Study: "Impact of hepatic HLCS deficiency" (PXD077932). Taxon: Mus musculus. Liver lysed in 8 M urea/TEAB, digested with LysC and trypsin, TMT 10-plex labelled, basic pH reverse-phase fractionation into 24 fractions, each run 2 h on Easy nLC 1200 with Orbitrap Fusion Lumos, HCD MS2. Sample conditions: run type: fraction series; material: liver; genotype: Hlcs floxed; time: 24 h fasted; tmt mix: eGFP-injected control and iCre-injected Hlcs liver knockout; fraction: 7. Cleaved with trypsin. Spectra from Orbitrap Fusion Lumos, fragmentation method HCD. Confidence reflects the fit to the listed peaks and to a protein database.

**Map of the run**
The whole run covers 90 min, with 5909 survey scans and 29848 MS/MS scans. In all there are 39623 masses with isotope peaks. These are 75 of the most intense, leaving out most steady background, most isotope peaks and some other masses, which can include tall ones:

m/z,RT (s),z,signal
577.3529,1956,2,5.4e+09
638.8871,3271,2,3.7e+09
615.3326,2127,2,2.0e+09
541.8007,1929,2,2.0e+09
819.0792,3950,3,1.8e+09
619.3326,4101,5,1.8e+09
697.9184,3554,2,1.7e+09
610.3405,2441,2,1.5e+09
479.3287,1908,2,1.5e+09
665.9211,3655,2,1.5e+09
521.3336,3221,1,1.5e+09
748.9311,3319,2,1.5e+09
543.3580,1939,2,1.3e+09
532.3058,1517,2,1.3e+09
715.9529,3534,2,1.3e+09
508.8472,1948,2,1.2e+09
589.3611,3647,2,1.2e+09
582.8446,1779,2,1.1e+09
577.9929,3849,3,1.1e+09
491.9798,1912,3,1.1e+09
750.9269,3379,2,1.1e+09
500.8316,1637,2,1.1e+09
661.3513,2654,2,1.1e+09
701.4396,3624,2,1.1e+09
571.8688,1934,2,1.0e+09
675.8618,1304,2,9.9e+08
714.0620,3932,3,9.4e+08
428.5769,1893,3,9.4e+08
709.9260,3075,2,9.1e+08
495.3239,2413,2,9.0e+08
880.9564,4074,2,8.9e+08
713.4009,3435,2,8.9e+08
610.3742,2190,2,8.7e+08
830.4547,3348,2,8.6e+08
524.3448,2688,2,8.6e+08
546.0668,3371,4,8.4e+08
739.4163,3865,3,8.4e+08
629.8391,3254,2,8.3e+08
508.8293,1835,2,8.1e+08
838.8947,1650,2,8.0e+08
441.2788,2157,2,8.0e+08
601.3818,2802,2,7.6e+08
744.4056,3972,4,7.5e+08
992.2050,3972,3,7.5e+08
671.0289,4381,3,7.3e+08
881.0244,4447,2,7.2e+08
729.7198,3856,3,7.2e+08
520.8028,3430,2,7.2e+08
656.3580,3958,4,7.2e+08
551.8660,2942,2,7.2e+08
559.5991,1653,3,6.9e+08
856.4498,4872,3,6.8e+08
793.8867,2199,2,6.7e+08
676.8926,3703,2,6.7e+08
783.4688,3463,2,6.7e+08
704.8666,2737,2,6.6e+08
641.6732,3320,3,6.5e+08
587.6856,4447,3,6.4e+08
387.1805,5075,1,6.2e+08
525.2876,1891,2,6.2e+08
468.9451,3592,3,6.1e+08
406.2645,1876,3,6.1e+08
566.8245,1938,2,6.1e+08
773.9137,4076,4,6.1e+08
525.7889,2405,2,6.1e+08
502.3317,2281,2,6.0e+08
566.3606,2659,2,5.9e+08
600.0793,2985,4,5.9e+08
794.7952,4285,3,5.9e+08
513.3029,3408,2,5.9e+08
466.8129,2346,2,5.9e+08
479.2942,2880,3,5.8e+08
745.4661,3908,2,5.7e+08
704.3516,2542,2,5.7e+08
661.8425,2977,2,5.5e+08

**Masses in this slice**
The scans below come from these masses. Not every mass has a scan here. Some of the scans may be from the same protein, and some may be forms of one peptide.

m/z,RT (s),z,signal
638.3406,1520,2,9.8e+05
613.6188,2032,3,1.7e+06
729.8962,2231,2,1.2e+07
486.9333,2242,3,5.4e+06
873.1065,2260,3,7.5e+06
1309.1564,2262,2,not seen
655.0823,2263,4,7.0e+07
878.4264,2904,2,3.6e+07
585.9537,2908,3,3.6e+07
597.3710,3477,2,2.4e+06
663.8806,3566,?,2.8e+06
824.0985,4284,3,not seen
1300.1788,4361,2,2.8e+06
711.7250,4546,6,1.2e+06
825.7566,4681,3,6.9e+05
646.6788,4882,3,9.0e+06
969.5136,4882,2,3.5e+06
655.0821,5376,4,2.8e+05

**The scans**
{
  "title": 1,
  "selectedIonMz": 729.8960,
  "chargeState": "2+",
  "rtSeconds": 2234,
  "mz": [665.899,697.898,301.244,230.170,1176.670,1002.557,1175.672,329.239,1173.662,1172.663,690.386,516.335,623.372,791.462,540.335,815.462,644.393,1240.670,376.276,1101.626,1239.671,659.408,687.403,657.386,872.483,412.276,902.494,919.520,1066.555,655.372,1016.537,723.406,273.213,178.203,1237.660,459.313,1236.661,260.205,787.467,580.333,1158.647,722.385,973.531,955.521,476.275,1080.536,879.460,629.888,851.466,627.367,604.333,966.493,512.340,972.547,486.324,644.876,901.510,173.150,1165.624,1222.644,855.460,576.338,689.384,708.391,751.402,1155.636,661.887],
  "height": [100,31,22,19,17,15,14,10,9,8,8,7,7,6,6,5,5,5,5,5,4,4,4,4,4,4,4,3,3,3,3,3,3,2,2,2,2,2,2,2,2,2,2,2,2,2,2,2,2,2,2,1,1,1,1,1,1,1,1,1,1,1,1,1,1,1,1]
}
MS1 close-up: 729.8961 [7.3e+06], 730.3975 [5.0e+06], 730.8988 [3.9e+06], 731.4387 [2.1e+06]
Peak annotations: y1 at 376.276; y3 at 580.333; y4 at 708.391; y5 at 855.460; b1 at 329.239; b2 at 476.275; b3 at 604.333; b4 at 751.402; b5 at 879.460; y2-CH4SO at 459.313; y3-CH4SO at 516.335; y4-CH4SO at 644.393; y4-H2O at 690.386; y5-CH4SO at 791.462; y6-CH4SO at 919.520; y6-NH3 at 966.493; y7-CH4SO at 1066.555; b2-CH4SO at 412.276; b3-CH4SO at 540.335; b4-CH4SO at 687.403; b5-CH4SO at 815.462; b6-CH4SO at 872.483; a1 at 301.244; a3 at 576.338; a4 at 723.406; a5 at 851.466; parent-CH4SO²⁺ at 697.898; intact tag at 230.170
Sequences that fit: {"(+229.16)-VM(+15.99)QFQGM(+15.99)K(+229.16)": "90%"}
From: Legumain (Lgmn, O89017)

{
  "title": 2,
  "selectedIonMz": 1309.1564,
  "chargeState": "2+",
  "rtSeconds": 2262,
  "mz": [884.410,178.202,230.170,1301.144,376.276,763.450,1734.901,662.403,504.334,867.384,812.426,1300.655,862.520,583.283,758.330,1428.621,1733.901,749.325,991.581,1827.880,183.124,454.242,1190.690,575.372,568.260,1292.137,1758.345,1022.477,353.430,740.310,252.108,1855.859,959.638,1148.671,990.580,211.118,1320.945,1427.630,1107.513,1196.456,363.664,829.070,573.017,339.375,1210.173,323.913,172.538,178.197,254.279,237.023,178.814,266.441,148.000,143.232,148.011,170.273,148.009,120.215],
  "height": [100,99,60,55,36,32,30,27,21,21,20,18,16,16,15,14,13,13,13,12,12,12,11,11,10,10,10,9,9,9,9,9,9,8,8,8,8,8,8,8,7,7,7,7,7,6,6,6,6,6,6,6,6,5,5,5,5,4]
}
Peak annotations: y1 at 376.276; y2 at 504.334; y3 at 575.372; y4 at 662.403; y5 at 763.450; y6 at 862.520; y7 at 990.580; y9 at 1190.690; y13 at 1733.901; b4 at 454.242; b5 at 583.283; b8 at 884.410; b10²⁺ at 568.260; b12 at 1427.630; b2-NH3 at 211.118; b8-NH3 at 867.384; internal HN at 252.108; intact tag at 230.170
Sequences that fit: {"RAPEEVSDHNYESIQVTSAQK(+229.16)": "99%"}
From: Delta(3,5)-Delta(2,4)-dienoyl-CoA isomerase, mitochondrial (Ech1, O35459)

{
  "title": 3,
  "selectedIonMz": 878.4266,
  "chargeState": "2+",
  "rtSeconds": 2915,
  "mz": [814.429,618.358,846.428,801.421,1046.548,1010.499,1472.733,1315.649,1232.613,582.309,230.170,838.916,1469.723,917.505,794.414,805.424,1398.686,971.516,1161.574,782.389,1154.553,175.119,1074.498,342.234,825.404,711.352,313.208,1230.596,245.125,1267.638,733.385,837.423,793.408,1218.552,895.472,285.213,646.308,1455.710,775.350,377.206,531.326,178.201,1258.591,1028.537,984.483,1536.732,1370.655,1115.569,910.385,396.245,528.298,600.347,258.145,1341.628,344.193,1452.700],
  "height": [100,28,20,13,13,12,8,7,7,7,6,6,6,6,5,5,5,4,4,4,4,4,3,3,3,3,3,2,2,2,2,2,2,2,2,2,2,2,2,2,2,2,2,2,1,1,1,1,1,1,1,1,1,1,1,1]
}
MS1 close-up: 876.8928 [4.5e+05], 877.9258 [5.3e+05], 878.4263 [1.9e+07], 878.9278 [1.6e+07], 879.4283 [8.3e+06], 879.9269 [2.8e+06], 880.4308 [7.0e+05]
Peak annotations: y1 at 175.119; y5 at 531.326; y6 at 618.358; y7 at 733.385; y9 at 917.505; y10 at 1046.548; y11 at 1161.574; y12 at 1232.613; b1 at 377.206; b6 at 910.385; y2-NH3 at 245.125; y3-NH3 at 344.193; y6-H2O at 600.347; y10-H2O at 1028.537; y13-CH4SO at 1315.649; b4-CH4SO at 646.308; b5-CH4SO at 775.350; b8-CH4SO at 1074.498; b10-CH4SO at 1218.552; parent-CH4SO²⁺ at 846.428; internal SGL at 258.145; intact tag at 230.170
Sequences that fit: {"(+229.16)-M(+15.99)M(+15.99)ADEALDSGLVSR": "99%"}
From: Delta(3,5)-Delta(2,4)-dienoyl-CoA isomerase, mitochondrial (Ech1, O35459)

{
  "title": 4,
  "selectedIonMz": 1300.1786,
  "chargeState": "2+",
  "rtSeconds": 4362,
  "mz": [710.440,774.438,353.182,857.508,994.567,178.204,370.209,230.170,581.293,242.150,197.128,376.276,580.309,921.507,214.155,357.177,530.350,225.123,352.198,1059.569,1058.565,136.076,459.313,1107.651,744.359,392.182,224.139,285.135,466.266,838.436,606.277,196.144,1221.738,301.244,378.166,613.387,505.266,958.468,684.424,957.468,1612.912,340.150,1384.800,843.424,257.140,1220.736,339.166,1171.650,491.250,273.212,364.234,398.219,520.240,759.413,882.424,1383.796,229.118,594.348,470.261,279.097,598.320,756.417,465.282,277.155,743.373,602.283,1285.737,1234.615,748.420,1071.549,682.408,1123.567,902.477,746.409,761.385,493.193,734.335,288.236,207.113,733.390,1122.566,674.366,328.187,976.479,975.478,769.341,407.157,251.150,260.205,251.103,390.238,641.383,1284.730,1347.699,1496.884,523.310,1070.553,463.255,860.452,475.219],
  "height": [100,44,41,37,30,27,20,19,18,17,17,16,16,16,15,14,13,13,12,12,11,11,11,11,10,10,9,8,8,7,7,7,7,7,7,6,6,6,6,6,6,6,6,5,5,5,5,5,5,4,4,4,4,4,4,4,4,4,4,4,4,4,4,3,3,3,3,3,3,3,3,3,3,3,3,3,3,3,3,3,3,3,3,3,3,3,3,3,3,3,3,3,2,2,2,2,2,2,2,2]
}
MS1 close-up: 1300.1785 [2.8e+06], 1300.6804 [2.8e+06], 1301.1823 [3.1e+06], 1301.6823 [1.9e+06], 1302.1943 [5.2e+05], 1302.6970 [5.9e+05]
Peak annotations: none
Sequences that fit: none found

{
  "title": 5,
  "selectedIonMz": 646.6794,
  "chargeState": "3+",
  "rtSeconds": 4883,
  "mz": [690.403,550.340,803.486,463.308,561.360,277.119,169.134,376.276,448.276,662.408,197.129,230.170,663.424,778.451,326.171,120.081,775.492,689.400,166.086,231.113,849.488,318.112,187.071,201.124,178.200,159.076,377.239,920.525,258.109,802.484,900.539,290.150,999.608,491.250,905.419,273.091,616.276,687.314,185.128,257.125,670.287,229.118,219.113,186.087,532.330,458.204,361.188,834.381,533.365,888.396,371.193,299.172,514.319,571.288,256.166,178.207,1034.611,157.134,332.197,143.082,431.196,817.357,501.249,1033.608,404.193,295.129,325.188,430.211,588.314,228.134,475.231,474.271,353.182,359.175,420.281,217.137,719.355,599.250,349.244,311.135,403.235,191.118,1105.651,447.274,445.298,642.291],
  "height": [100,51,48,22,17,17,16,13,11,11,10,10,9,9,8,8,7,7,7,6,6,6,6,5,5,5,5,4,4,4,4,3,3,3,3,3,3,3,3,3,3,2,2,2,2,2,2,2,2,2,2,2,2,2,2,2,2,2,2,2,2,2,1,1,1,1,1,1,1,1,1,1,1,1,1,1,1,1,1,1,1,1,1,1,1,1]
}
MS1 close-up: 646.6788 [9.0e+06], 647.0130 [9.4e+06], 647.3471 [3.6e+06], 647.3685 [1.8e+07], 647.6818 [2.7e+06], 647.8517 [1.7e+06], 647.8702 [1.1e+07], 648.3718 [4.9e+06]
Peak annotations: y1 at 376.276; y2 at 463.308; y3 at 550.340; y4 at 663.424; y5 at 778.451; y6 at 849.488; y7 at 920.525; y8 at 1033.608; b2 at 187.071; b3 at 318.112; b4 at 431.196; b6 at 616.276; b7 at 687.314; b8 at 834.381; b9 at 905.419; y2-H2O at 445.298; y3-H2O at 532.330; b6-NH3 at 599.250; b7-NH3 at 670.287; b8-NH3 at 817.357; b9-NH3 at 888.396; a2 at 159.076; internal ALA at 256.166; internal NAA at 257.125; internal AAD at 258.109; internal AAF at 290.150; internal LNA at 299.172; internal FAL at 332.197; internal MLN at 359.175; internal AAFA at 361.188; internal LAAD at 371.193; internal AFAL at 403.235; internal NAAF at 404.193; internal AMLN at 430.211; F immonium at 120.081; intact tag at 230.170; y8 M+1 at 1034.611
Sequences that fit: {"DAMLNAAFALAADISSK(+229.16)": "99%"}
From: Delta(3,5)-Delta(2,4)-dienoyl-CoA isomerase, mitochondrial (Ech1, O35459)

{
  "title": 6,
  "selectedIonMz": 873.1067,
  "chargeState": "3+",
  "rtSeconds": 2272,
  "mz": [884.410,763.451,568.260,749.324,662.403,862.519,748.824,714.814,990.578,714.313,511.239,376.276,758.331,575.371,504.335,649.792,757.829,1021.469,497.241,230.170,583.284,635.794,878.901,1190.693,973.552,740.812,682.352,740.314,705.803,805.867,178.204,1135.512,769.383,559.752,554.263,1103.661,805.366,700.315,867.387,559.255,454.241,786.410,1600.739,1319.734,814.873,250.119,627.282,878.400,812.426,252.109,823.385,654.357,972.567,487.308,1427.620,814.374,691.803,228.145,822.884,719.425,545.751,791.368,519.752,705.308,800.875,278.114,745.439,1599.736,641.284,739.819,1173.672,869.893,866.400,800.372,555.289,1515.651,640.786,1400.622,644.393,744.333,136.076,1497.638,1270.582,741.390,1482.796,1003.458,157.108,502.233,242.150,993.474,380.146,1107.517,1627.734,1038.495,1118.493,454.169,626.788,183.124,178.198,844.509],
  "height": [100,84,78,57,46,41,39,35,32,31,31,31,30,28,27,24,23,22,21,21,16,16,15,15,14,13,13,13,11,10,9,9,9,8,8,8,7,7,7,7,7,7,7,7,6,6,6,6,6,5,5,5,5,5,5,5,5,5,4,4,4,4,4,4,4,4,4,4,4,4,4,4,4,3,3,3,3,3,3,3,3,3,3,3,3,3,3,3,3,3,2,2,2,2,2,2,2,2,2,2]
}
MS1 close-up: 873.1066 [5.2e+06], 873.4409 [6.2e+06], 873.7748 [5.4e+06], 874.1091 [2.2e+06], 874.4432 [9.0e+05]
Same neutral mass as scan 2, in a different charge state and at about the same time. Recurring here: scan 2's y1, y2, y3, y4, y5, y6, y7 and y9.
Peak annotations: y1 at 376.276; y2 at 504.335; y3 at 575.371; y4 at 662.403; y5 at 763.451; y6 at 862.519; y7 at 990.578; y8 at 1103.661; y9 at 1190.693; y10 at 1319.734; y11 at 1482.796; b2 at 228.145; b4 at 454.241; b5 at 583.284; b6 at 682.352; b7 at 769.383; b8 at 884.410; b9 at 1021.469; b9²⁺ at 511.239; b10 at 1135.512; b10²⁺ at 568.260; b11²⁺ at 649.792; b12 at 1427.620; b12²⁺ at 714.313; b13²⁺ at 757.829; b14 at 1627.734; b14²⁺ at 814.374; b15²⁺ at 878.400; y2-NH3 at 487.308; y4-H2O at 644.393; y5-H2O at 745.439; y6-H2O at 844.509; y7-H2O at 972.567; y7-NH3 at 973.552; y9-NH3 at 1173.672; b8-H2O at 866.400; b8-NH3 at 867.387; b9-H2O at 1003.458; b9-H2O²⁺ at 502.233; b10-NH3 at 1118.493; b10-H2O²⁺ at 559.255; b10-NH3²⁺ at 559.752; b11-H2O²⁺ at 640.786; b11-NH3²⁺ at 641.284; b12-H2O²⁺ at 705.308; b12-NH3²⁺ at 705.803; b13-H2O²⁺ at 748.824; b14-H2O²⁺ at 805.366; b15-NH3²⁺ at 869.893; a5 at 555.289; a6 at 654.357; a7 at 741.390; a9 at 993.474; a10 at 1107.517; a14 at 1599.736; internal IQ at 242.150; internal NY-CO at 250.119; internal HN at 252.109; internal NY at 278.114; internal YES at 380.146; internal SDHN at 454.169; Y immonium at 136.076; intact tag at 230.170; b12²⁺ M+1 at 714.814; b13-H2O²⁺ M+1 at 749.324; b13²⁺ M+1 at 758.331; b14-H2O²⁺ M+1 at 805.867; b14²⁺ M+1 at 814.873; a14 M+1 at 1600.739
Sequences that fit: {"RAPEEVSDHNYESIQVTSAQK(+229.16)": "99%"}
From: Delta(3,5)-Delta(2,4)-dienoyl-CoA isomerase, mitochondrial (Ech1, O35459)

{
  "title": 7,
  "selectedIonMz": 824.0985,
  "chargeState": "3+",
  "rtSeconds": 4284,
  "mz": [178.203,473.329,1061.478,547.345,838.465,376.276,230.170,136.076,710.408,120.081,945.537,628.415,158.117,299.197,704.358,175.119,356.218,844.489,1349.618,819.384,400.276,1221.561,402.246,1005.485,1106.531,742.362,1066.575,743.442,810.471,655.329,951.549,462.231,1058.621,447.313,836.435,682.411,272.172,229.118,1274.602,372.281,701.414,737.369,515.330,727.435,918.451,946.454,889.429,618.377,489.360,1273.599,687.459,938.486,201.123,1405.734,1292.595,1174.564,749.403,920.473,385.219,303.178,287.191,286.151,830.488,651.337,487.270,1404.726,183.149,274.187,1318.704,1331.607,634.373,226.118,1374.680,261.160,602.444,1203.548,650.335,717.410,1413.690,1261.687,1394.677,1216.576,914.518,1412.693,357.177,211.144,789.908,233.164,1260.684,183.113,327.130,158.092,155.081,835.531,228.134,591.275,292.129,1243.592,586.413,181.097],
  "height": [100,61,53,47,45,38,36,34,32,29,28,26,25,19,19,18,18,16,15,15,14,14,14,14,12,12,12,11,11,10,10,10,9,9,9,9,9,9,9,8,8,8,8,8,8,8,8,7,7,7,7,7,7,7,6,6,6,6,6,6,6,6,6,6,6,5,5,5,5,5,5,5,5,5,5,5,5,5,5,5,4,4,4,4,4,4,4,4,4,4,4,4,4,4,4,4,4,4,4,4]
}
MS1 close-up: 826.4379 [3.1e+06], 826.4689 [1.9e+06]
Peak annotations: y1 at 175.119; y2 at 303.178; y3 at 402.246; y4 at 515.330; y5 at 628.415; y6 at 743.442; y7 at 844.489; y8 at 945.537; y9 at 1058.621; y11 at 1260.684; y13 at 1404.726; b1 at 287.191; b2 at 400.276; b3 at 547.345; b4 at 710.408; b5 at 838.465; b6 at 951.549; b7 at 1066.575; b11 at 1412.693; y1-NH3 at 158.092; y2-NH3 at 286.151; y3-NH3 at 385.219; b11-H2O at 1394.677; a2 at 372.281; a4 at 682.411; a5 at 810.471; internal QID at 357.177; F immonium at 120.081; Y immonium at 136.076; intact tag at 230.170; y11 M+1 at 1261.687; y13 M+1 at 1405.734; b11 M+1 at 1413.690
Sequences that fit: {"(+229.16)-GIFYQIDSGSDLTTDLIVQR": "90%"}
From: Ethanolamine-phosphate cytidylyltransferase (Pcyt2, Q922E4)

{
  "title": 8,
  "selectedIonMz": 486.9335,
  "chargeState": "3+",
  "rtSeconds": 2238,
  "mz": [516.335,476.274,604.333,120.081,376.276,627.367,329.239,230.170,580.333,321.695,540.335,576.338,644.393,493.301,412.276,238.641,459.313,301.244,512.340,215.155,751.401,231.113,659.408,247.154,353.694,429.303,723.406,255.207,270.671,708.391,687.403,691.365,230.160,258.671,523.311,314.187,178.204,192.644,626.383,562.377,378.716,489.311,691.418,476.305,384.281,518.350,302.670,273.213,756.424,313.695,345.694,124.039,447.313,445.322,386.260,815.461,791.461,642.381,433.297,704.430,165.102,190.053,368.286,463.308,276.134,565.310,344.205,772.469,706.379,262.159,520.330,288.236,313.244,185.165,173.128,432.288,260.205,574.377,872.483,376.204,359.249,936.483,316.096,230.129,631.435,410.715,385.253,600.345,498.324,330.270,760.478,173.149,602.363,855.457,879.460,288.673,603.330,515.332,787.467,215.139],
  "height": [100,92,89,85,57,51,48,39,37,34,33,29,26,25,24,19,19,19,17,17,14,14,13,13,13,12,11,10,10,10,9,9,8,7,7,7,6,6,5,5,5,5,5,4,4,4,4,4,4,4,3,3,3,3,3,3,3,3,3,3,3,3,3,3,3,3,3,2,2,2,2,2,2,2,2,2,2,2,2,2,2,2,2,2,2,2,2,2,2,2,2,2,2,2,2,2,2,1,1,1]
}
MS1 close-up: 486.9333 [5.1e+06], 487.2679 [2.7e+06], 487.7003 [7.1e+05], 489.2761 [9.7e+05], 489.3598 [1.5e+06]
Same neutral mass as scan 1, at another charge and at about the same time. Shared peaks include that scan's b2, b3, b4, b5, y1, y3, y4 and y5.
Peak annotations: y1 at 376.276; y2 at 523.311; y2²⁺ at 262.159; y3 at 580.333; y4 at 708.391; y5 at 855.457; b1 at 329.239; b2 at 476.274; b3 at 604.333; b4 at 751.401; b5 at 879.460; b6 at 936.483; y1-NH3 at 359.249; y2-CH4SO at 459.313; y2-CH4SO²⁺ at 230.160; y3-CH4SO at 516.335; y4-CH4SO at 644.393; y4-NH3 at 691.365; y5-CH4SO at 791.461; b2-CH4SO at 412.276; b3-CH4SO at 540.335; b4-CH4SO at 687.403; b5-CH4SO at 815.461; b6-CH4SO at 872.483; a1 at 301.244; a3 at 576.338; a4 at 723.406; internal QF at 276.134; F immonium at 120.081; intact tag at 230.170
Sequences that fit: {"(+229.16)-VM(+15.99)QFQGM(+15.99)K(+229.16)": "99%"}
From: Legumain (Lgmn, O89017)

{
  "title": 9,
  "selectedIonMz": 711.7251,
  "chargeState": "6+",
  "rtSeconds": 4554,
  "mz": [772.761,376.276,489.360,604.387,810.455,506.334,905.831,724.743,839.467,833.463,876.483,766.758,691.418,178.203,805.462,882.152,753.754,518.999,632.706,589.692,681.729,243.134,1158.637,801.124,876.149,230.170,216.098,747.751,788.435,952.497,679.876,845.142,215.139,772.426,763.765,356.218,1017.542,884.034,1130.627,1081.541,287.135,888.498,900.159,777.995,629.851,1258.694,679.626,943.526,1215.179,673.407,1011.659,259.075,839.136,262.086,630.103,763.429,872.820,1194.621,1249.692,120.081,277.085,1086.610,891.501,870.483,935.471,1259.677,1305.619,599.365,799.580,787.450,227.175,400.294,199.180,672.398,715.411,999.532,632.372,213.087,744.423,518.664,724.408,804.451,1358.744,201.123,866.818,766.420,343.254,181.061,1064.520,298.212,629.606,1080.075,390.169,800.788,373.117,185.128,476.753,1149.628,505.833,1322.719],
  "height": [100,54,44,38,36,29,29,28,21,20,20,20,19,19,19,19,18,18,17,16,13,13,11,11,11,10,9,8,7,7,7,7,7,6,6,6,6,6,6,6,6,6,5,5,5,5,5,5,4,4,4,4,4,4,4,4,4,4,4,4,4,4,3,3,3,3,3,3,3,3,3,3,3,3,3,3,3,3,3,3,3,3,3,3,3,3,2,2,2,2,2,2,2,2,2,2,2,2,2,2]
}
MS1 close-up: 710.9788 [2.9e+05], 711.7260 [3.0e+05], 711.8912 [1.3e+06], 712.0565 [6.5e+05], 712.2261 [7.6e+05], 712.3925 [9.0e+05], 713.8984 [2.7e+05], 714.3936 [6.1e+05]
Peak annotations: y1 at 376.276; y2 at 489.360; y3 at 604.387; y4 at 691.418; y5 at 805.462; y6 at 952.497; y6²⁺ at 476.753; y7 at 1081.541; y8 at 1194.621; b1 at 343.254; b3 at 799.580; b3²⁺ at 400.294; b5 at 1011.659; b5²⁺ at 506.334; b7²⁺ at 599.365; b8²⁺ at 777.995; b8³⁺ at 518.999; b10²⁺ at 884.034; b10³⁺ at 589.692; b11³⁺ at 632.706; b12³⁺ at 681.729; b13²⁺ at 1086.610; b13³⁺ at 724.743; b14³⁺ at 753.754; b15²⁺ at 1158.637; b15³⁺ at 772.761; b16²⁺ at 1215.179; b16³⁺ at 810.455; b17²⁺ at 1258.694; b17³⁺ at 839.467; b18²⁺ at 1322.719; b18³⁺ at 882.152; b19³⁺ at 905.831; b20³⁺ at 943.526; y4-H2O at 673.407; y5-H2O at 787.450; y5-NH3 at 788.435; y6-CH4SO at 888.498; y6-NH3 at 935.471; y7-CH4SO at 1017.542; y7-NH3 at 1064.520; y8-CH4SO at 1130.627; y11-H2O²⁺ at 766.420; b15-H2O²⁺ at 1149.628; b17-H2O²⁺ at 1249.692; internal AL at 185.128; internal LL-CO at 199.180; internal IS at 201.123; internal PN(+0.98) at 213.087; internal LE-CO at 215.139; internal SQ at 216.098; internal LL at 227.175; internal LE at 243.134; internal EM(+15.99)-H2O at 259.075; internal M(+15.99)N at 262.086; internal EM(+15.99) at 277.085; internal SQA at 287.135; internal ALL at 298.212; internal LLE at 356.218; internal LEM(+15.99) at 390.169; F immonium at 120.081; intact tag at 230.170
Sequences that fit: {"(+229.16)-IVK(+229.16)PN(+0.98)GEK(+229.16)PDEFESGISQALLELEM(+15.99)NSDLK(+229.16) selected as M+1": "90%"}
From: Small ribosomal subunit protein eS7 (Rps7, P62082)

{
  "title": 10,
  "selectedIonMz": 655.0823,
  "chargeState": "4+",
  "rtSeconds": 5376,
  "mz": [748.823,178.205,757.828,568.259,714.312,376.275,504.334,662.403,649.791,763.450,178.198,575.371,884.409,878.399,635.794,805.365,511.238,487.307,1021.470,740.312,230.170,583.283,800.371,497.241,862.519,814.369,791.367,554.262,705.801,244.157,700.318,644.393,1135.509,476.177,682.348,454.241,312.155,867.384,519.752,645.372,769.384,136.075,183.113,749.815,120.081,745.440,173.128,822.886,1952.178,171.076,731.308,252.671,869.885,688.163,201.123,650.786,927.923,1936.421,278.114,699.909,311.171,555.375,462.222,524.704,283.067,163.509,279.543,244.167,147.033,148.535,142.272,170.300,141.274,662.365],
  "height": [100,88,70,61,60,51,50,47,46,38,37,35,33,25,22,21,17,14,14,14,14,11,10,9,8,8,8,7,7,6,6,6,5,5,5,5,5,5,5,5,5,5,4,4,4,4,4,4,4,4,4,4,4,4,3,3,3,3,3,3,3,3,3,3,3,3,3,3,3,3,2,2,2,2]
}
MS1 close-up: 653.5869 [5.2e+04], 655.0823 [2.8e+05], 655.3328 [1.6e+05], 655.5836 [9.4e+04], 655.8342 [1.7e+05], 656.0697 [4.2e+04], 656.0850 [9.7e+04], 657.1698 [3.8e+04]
Same neutral mass as scan 6, in a different charge state, but 52 min later. The peaks in common include that scan's b14²⁺, b15²⁺, y1, y2, y3, y4, y5 and y6.
Peak annotations: y1 at 376.275; y2 at 504.334; y2²⁺ at 252.671; y3 at 575.371; y4 at 662.403; y5 at 763.450; y6 at 862.519; b4 at 454.241; b5 at 583.283; b6 at 682.348; b7 at 769.384; b8 at 884.409; b9 at 1021.470; b9²⁺ at 511.238; b10 at 1135.509; b10²⁺ at 568.259; b11²⁺ at 649.791; b12²⁺ at 714.312; b13²⁺ at 757.828; b14²⁺ at 814.369; b15²⁺ at 878.399; y2-NH3 at 487.307; y2-NH3²⁺ at 244.157; y4-H2O at 644.393; y4-NH3 at 645.372; y5-H2O at 745.440; b8-NH3 at 867.384; b12-NH3²⁺ at 705.801; b13-H2O²⁺ at 748.823; b14-H2O²⁺ at 805.365; b15-NH3²⁺ at 869.885; internal SI-CO at 173.128; internal SI-H2O at 183.113; internal SI at 201.123; internal NY at 278.114; Y immonium at 136.075; intact tag at 230.170
Sequences that fit: {"RAPEEVSDHNYESIQVTSAQK(+229.16)": "99%"}
From: Delta(3,5)-Delta(2,4)-dienoyl-CoA isomerase, mitochondrial (Ech1, O35459)

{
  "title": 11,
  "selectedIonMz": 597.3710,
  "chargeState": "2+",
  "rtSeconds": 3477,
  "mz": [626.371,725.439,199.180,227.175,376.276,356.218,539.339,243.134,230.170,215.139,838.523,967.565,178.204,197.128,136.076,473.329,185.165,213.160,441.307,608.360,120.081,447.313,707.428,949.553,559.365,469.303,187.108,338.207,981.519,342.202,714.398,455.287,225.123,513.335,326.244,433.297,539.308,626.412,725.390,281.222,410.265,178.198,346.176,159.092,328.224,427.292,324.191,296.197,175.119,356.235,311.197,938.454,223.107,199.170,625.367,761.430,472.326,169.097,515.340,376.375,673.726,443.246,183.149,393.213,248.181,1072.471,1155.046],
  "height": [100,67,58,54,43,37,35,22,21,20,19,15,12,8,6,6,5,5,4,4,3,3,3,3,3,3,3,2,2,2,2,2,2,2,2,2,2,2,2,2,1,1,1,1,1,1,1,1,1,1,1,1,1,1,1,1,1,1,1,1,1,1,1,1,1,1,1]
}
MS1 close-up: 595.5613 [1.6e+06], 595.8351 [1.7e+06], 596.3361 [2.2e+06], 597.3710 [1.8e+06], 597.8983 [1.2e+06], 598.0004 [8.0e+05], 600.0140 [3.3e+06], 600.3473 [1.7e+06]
Peak annotations: y1 at 376.276; y2 at 539.339; y3 at 626.371; y4 at 725.439; y5 at 838.523; y6 at 967.565; b2 at 227.175; b3 at 356.218; b4 at 469.303; y3-H2O at 608.360; y4-H2O at 707.428; y6-H2O at 949.553; b3-H2O at 338.207; a2 at 199.180; a3 at 328.224; a4 at 441.307; internal VS-H2O at 169.097; internal IV-CO at 185.165; internal VS at 187.108; internal IV at 213.160; internal LE-CO at 215.139; internal LE-H2O at 225.123; internal LE at 243.134; internal EIV-H2O at 324.191; internal EIV at 342.202; internal LEIV at 455.287; Y immonium at 136.076; intact tag at 230.170
Sequences that fit: {"LLEIVSYK(+229.16)": "99%"}
From: Ubiquitin carboxyl-terminal hydrolase 7 (Usp7, Q6A4J8)

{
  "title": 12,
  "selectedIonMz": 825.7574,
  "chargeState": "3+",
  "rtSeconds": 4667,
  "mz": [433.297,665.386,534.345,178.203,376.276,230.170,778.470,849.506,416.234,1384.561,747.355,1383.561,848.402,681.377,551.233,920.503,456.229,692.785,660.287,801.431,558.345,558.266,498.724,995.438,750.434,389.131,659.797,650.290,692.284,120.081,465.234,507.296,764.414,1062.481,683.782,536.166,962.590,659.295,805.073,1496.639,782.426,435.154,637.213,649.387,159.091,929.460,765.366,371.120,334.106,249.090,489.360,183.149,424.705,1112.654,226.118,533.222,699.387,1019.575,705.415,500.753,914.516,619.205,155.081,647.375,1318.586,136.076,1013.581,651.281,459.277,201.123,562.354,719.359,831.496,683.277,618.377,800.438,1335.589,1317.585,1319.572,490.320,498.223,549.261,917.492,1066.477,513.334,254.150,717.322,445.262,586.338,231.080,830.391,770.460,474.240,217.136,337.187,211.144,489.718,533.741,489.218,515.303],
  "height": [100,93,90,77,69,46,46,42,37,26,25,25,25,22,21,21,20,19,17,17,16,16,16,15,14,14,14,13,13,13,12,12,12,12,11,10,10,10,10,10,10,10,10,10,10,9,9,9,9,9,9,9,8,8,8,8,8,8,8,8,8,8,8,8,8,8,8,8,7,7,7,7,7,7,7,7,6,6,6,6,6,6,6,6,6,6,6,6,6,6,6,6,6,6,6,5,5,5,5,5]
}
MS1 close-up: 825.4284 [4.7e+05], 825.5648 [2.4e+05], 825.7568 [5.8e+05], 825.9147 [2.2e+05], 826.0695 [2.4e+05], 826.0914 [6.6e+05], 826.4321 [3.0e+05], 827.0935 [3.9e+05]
Peak annotations: none
Sequences that fit: no confident match

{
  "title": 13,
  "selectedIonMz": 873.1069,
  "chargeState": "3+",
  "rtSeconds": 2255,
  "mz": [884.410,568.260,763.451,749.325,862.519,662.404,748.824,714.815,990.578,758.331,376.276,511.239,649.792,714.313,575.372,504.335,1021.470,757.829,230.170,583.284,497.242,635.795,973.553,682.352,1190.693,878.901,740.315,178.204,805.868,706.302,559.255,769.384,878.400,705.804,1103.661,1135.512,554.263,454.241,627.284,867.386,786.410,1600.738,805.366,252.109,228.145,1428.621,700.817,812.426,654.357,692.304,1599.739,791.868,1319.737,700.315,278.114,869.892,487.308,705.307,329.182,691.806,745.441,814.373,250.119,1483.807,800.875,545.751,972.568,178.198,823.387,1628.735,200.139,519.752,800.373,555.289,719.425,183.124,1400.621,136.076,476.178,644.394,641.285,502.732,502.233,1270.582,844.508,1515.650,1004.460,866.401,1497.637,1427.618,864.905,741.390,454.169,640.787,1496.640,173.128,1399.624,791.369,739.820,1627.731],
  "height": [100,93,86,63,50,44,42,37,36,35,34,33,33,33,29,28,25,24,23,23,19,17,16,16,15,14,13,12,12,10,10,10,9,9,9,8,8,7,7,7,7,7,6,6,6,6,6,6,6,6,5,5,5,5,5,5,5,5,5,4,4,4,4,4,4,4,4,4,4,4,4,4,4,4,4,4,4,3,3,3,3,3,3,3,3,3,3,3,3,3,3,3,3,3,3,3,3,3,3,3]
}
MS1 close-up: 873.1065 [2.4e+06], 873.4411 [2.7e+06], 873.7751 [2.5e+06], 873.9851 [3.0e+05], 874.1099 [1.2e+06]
The same precursor as scan 6 and at about the same time. Recurring here: that scan's y3, y4, y5, y6, y7, y8, y9 and y10.
Peak annotations: y1 at 376.276; y2 at 504.335; y3 at 575.372; y4 at 662.404; y5 at 763.451; y6 at 862.519; y7 at 990.578; y8 at 1103.661; y9 at 1190.693; y10 at 1319.737; b2 at 228.145; b4 at 454.241; b5 at 583.284; b6 at 682.352; b7 at 769.384; b8 at 884.410; b9 at 1021.470; b9²⁺ at 511.239; b10 at 1135.512; b10²⁺ at 568.260; b11²⁺ at 649.792; b12 at 1427.618; b12²⁺ at 714.313; b13²⁺ at 757.829; b14 at 1627.731; b14²⁺ at 814.373; b15²⁺ at 878.400; y2-NH3 at 487.308; y4-H2O at 644.394; y5-H2O at 745.441; y6-H2O at 844.508; y7-H2O at 972.568; y7-NH3 at 973.553; b8-H2O at 866.401; b8-NH3 at 867.386; b9-H2O²⁺ at 502.233; b10-H2O²⁺ at 559.255; b11-H2O²⁺ at 640.787; b12-H2O²⁺ at 705.307; b12-NH3²⁺ at 705.804; b13-H2O at 1496.640; b13-NH3 at 1497.637; b13-H2O²⁺ at 748.824; b14-H2O²⁺ at 805.366; b15-NH3²⁺ at 869.892; a5 at 555.289; a6 at 654.357; a7 at 741.390; a12 at 1399.624; a14 at 1599.739; internal NY-CO at 250.119; internal HN at 252.109; internal NY at 278.114; internal SIQ at 329.182; internal SDHN at 454.169; Y immonium at 136.076; intact tag at 230.170; b9-H2O²⁺ M+1 at 502.732; b11-H2O²⁺ M+1 at 641.285; b12-NH3²⁺ M+1 at 706.302; b12²⁺ M+1 at 714.815; b13-H2O²⁺ M+1 at 749.325; b13²⁺ M+1 at 758.331; b15²⁺ M+1 at 878.901; a12 M+1 at 1400.621; a14 M+1 at 1600.738; b14 M+1 at 1628.735
Sequences that fit: {"RAPEEVSDHNYESIQVTSAQK(+229.16)": "99%"}
From: Delta(3,5)-Delta(2,4)-dienoyl-CoA isomerase, mitochondrial (Ech1, O35459)

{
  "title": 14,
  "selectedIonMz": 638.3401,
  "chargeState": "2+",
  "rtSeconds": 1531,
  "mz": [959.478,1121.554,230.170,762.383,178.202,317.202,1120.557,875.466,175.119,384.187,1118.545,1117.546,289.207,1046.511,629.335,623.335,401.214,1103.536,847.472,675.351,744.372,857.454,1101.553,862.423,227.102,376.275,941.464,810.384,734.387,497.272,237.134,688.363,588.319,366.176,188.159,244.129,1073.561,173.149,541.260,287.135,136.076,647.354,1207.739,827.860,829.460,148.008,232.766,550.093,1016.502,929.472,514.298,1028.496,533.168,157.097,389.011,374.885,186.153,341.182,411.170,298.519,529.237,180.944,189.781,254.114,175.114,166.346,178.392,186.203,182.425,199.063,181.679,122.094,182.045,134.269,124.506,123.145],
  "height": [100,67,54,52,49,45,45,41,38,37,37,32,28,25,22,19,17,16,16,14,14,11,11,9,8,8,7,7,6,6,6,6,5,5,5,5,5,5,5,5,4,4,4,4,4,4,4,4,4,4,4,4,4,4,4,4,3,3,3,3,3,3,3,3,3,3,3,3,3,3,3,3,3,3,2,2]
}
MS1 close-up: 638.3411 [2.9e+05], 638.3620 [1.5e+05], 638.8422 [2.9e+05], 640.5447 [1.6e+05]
Peak annotations: y1 at 175.119; y3 at 401.214; y4 at 514.298; y6 at 688.363; y8 at 862.423; y9 at 959.478; b1 at 317.202; b4 at 588.319; b5 at 675.351; b6 at 762.383; b7 at 875.466; b9 at 1101.553; y2-NH3 at 287.135; y3-NH3 at 384.187; y4-NH3 at 497.272; y9-H2O at 941.464; b6-H2O at 744.372; b7-H2O at 857.454; a1 at 289.207; a5 at 647.354; a6 at 734.387; a7 at 847.472; a9 at 1073.561; parent-H2O²⁺ at 629.335; internal PE at 227.102; intact tag at 230.170
Sequences that fit: {"(+229.16)-SPSSSSLPER": "99%"}
From: Uncharacterized protein C6orf132 homolog (Q91Z58)

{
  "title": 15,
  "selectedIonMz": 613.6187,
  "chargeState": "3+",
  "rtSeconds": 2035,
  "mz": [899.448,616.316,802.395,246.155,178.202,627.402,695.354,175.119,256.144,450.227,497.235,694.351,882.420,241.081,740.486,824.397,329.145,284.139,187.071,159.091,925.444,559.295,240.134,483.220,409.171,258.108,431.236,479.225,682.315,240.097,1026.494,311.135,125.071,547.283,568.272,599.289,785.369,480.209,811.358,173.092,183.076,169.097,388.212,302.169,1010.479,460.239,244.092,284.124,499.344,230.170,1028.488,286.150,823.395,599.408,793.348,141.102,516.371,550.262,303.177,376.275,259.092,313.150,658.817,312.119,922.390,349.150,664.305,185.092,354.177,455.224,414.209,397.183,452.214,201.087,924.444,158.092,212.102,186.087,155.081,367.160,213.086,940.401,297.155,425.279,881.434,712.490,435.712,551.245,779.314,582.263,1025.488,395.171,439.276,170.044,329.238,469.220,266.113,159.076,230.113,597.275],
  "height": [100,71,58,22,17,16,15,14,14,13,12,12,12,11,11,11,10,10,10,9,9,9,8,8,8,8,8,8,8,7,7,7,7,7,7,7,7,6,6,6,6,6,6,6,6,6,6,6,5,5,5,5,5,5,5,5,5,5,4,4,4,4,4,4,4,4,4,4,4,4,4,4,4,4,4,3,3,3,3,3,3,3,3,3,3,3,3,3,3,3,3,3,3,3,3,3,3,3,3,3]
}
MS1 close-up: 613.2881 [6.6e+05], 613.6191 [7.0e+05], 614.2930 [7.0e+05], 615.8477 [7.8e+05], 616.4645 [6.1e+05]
Peak annotations: y1 at 175.119; y2 at 303.177; y3 at 431.236; y4 at 559.295; y5 at 616.316; y6 at 802.395; y7 at 899.448; y7²⁺ at 450.227; y8 at 1028.488; b2 at 258.108; b3 at 329.145; b5 at 497.235; b6 at 568.272; b8 at 682.315; b9 at 811.358; b10 at 940.401; y1-NH3 at 158.092; y2-NH3 at 286.150; y3-NH3 at 414.209; y5-NH3 at 599.289; y6-NH3 at 785.369; y7-NH3 at 882.420; y8-H2O at 1010.479; b2-H2O at 240.097; b2-NH3 at 241.081; b3-H2O at 311.135; b3-NH3 at 312.119; b4-NH3 at 409.171; b5-H2O at 479.225; b5-NH3 at 480.209; b6-H2O at 550.262; b6-NH3 at 551.245; b8-H2O at 664.305; b9-H2O at 793.348; b10-H2O at 922.390; a2 at 230.113; internal AP-CO at 141.102; internal GE-CO at 159.076; internal AP at 169.097; internal EA-CO at 173.092; internal EA-H2O at 183.076; internal GQ at 186.087; internal GE at 187.071; internal EA at 201.087; internal APA at 240.134; internal GGE at 244.092; internal PW-CO at 256.144; internal EE at 259.092; internal PW at 284.139; internal PAAG at 297.155; internal PAAGG at 354.177; internal PWGQ at 469.220; internal PAAGGE at 483.220; internal PWGQQ at 597.275; W immonium at 159.091
Sequences that fit: {"QEAPAAGGEEPWGQQQR": "99%"}
From: Protein HEXIM1 (Hexim1, Q8R409)

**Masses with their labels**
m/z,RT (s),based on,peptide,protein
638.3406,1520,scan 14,(+229.16)-SPSSSSLPER,Uncharacterized protein C6orf132 homolog (Q91Z58)
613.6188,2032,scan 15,QEAPAAGGEEPWGQQQR,Hexim1
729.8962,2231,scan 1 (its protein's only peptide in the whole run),(+229.16)-VM(+15.99)QFQGM(+15.99)K(+229.16),Lgmn (rests on one peptide)
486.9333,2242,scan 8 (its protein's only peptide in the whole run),(+229.16)-VM(+15.99)QFQGM(+15.99)K(+229.16),Lgmn (rests on one peptide)
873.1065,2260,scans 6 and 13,RAPEEVSDHNYESIQVTSAQK(+229.16),Ech1
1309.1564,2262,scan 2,RAPEEVSDHNYESIQVTSAQK(+229.16),Ech1
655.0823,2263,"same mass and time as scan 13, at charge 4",RAPEEVSDHNYESIQVTSAQK(+229.16),Ech1
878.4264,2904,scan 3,(+229.16)-M(+15.99)M(+15.99)ADEALDSGLVSR,Ech1
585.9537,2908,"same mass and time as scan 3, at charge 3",(+229.16)-M(+15.99)M(+15.99)ADEALDSGLVSR,Ech1
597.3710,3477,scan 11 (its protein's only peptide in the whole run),LLEIVSYK(+229.16),Usp7 (rests on one peptide)
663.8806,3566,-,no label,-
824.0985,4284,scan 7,(+229.16)-GIFYQIDSGSDLTTDLIVQR,Pcyt2
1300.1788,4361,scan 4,no label,-
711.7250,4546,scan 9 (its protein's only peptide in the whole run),(+229.16)-IVK(+229.16)PN(+0.98)GEK(+229.16)PDEFESGISQALLELEM(+15.99)NSDLK(+229.16) selected as M+1,Rps7 (rests on one peptide)
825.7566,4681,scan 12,no label,-
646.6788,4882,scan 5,DAMLNAAFALAADISSK(+229.16),Ech1
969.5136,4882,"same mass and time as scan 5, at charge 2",DAMLNAAFALAADISSK(+229.16),Ech1
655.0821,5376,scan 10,RAPEEVSDHNYESIQVTSAQK(+229.16),Ech1

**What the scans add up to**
- Scans 2, 3, 5, 6, 10 and 13: 3 peptides of Delta(3,5)-Delta(2,4)-dienoyl-CoA isomerase, mitochondrial (Ech1, O35459). These scans cover residues 44-64, 231-244 and 250-266 of its 327 residues.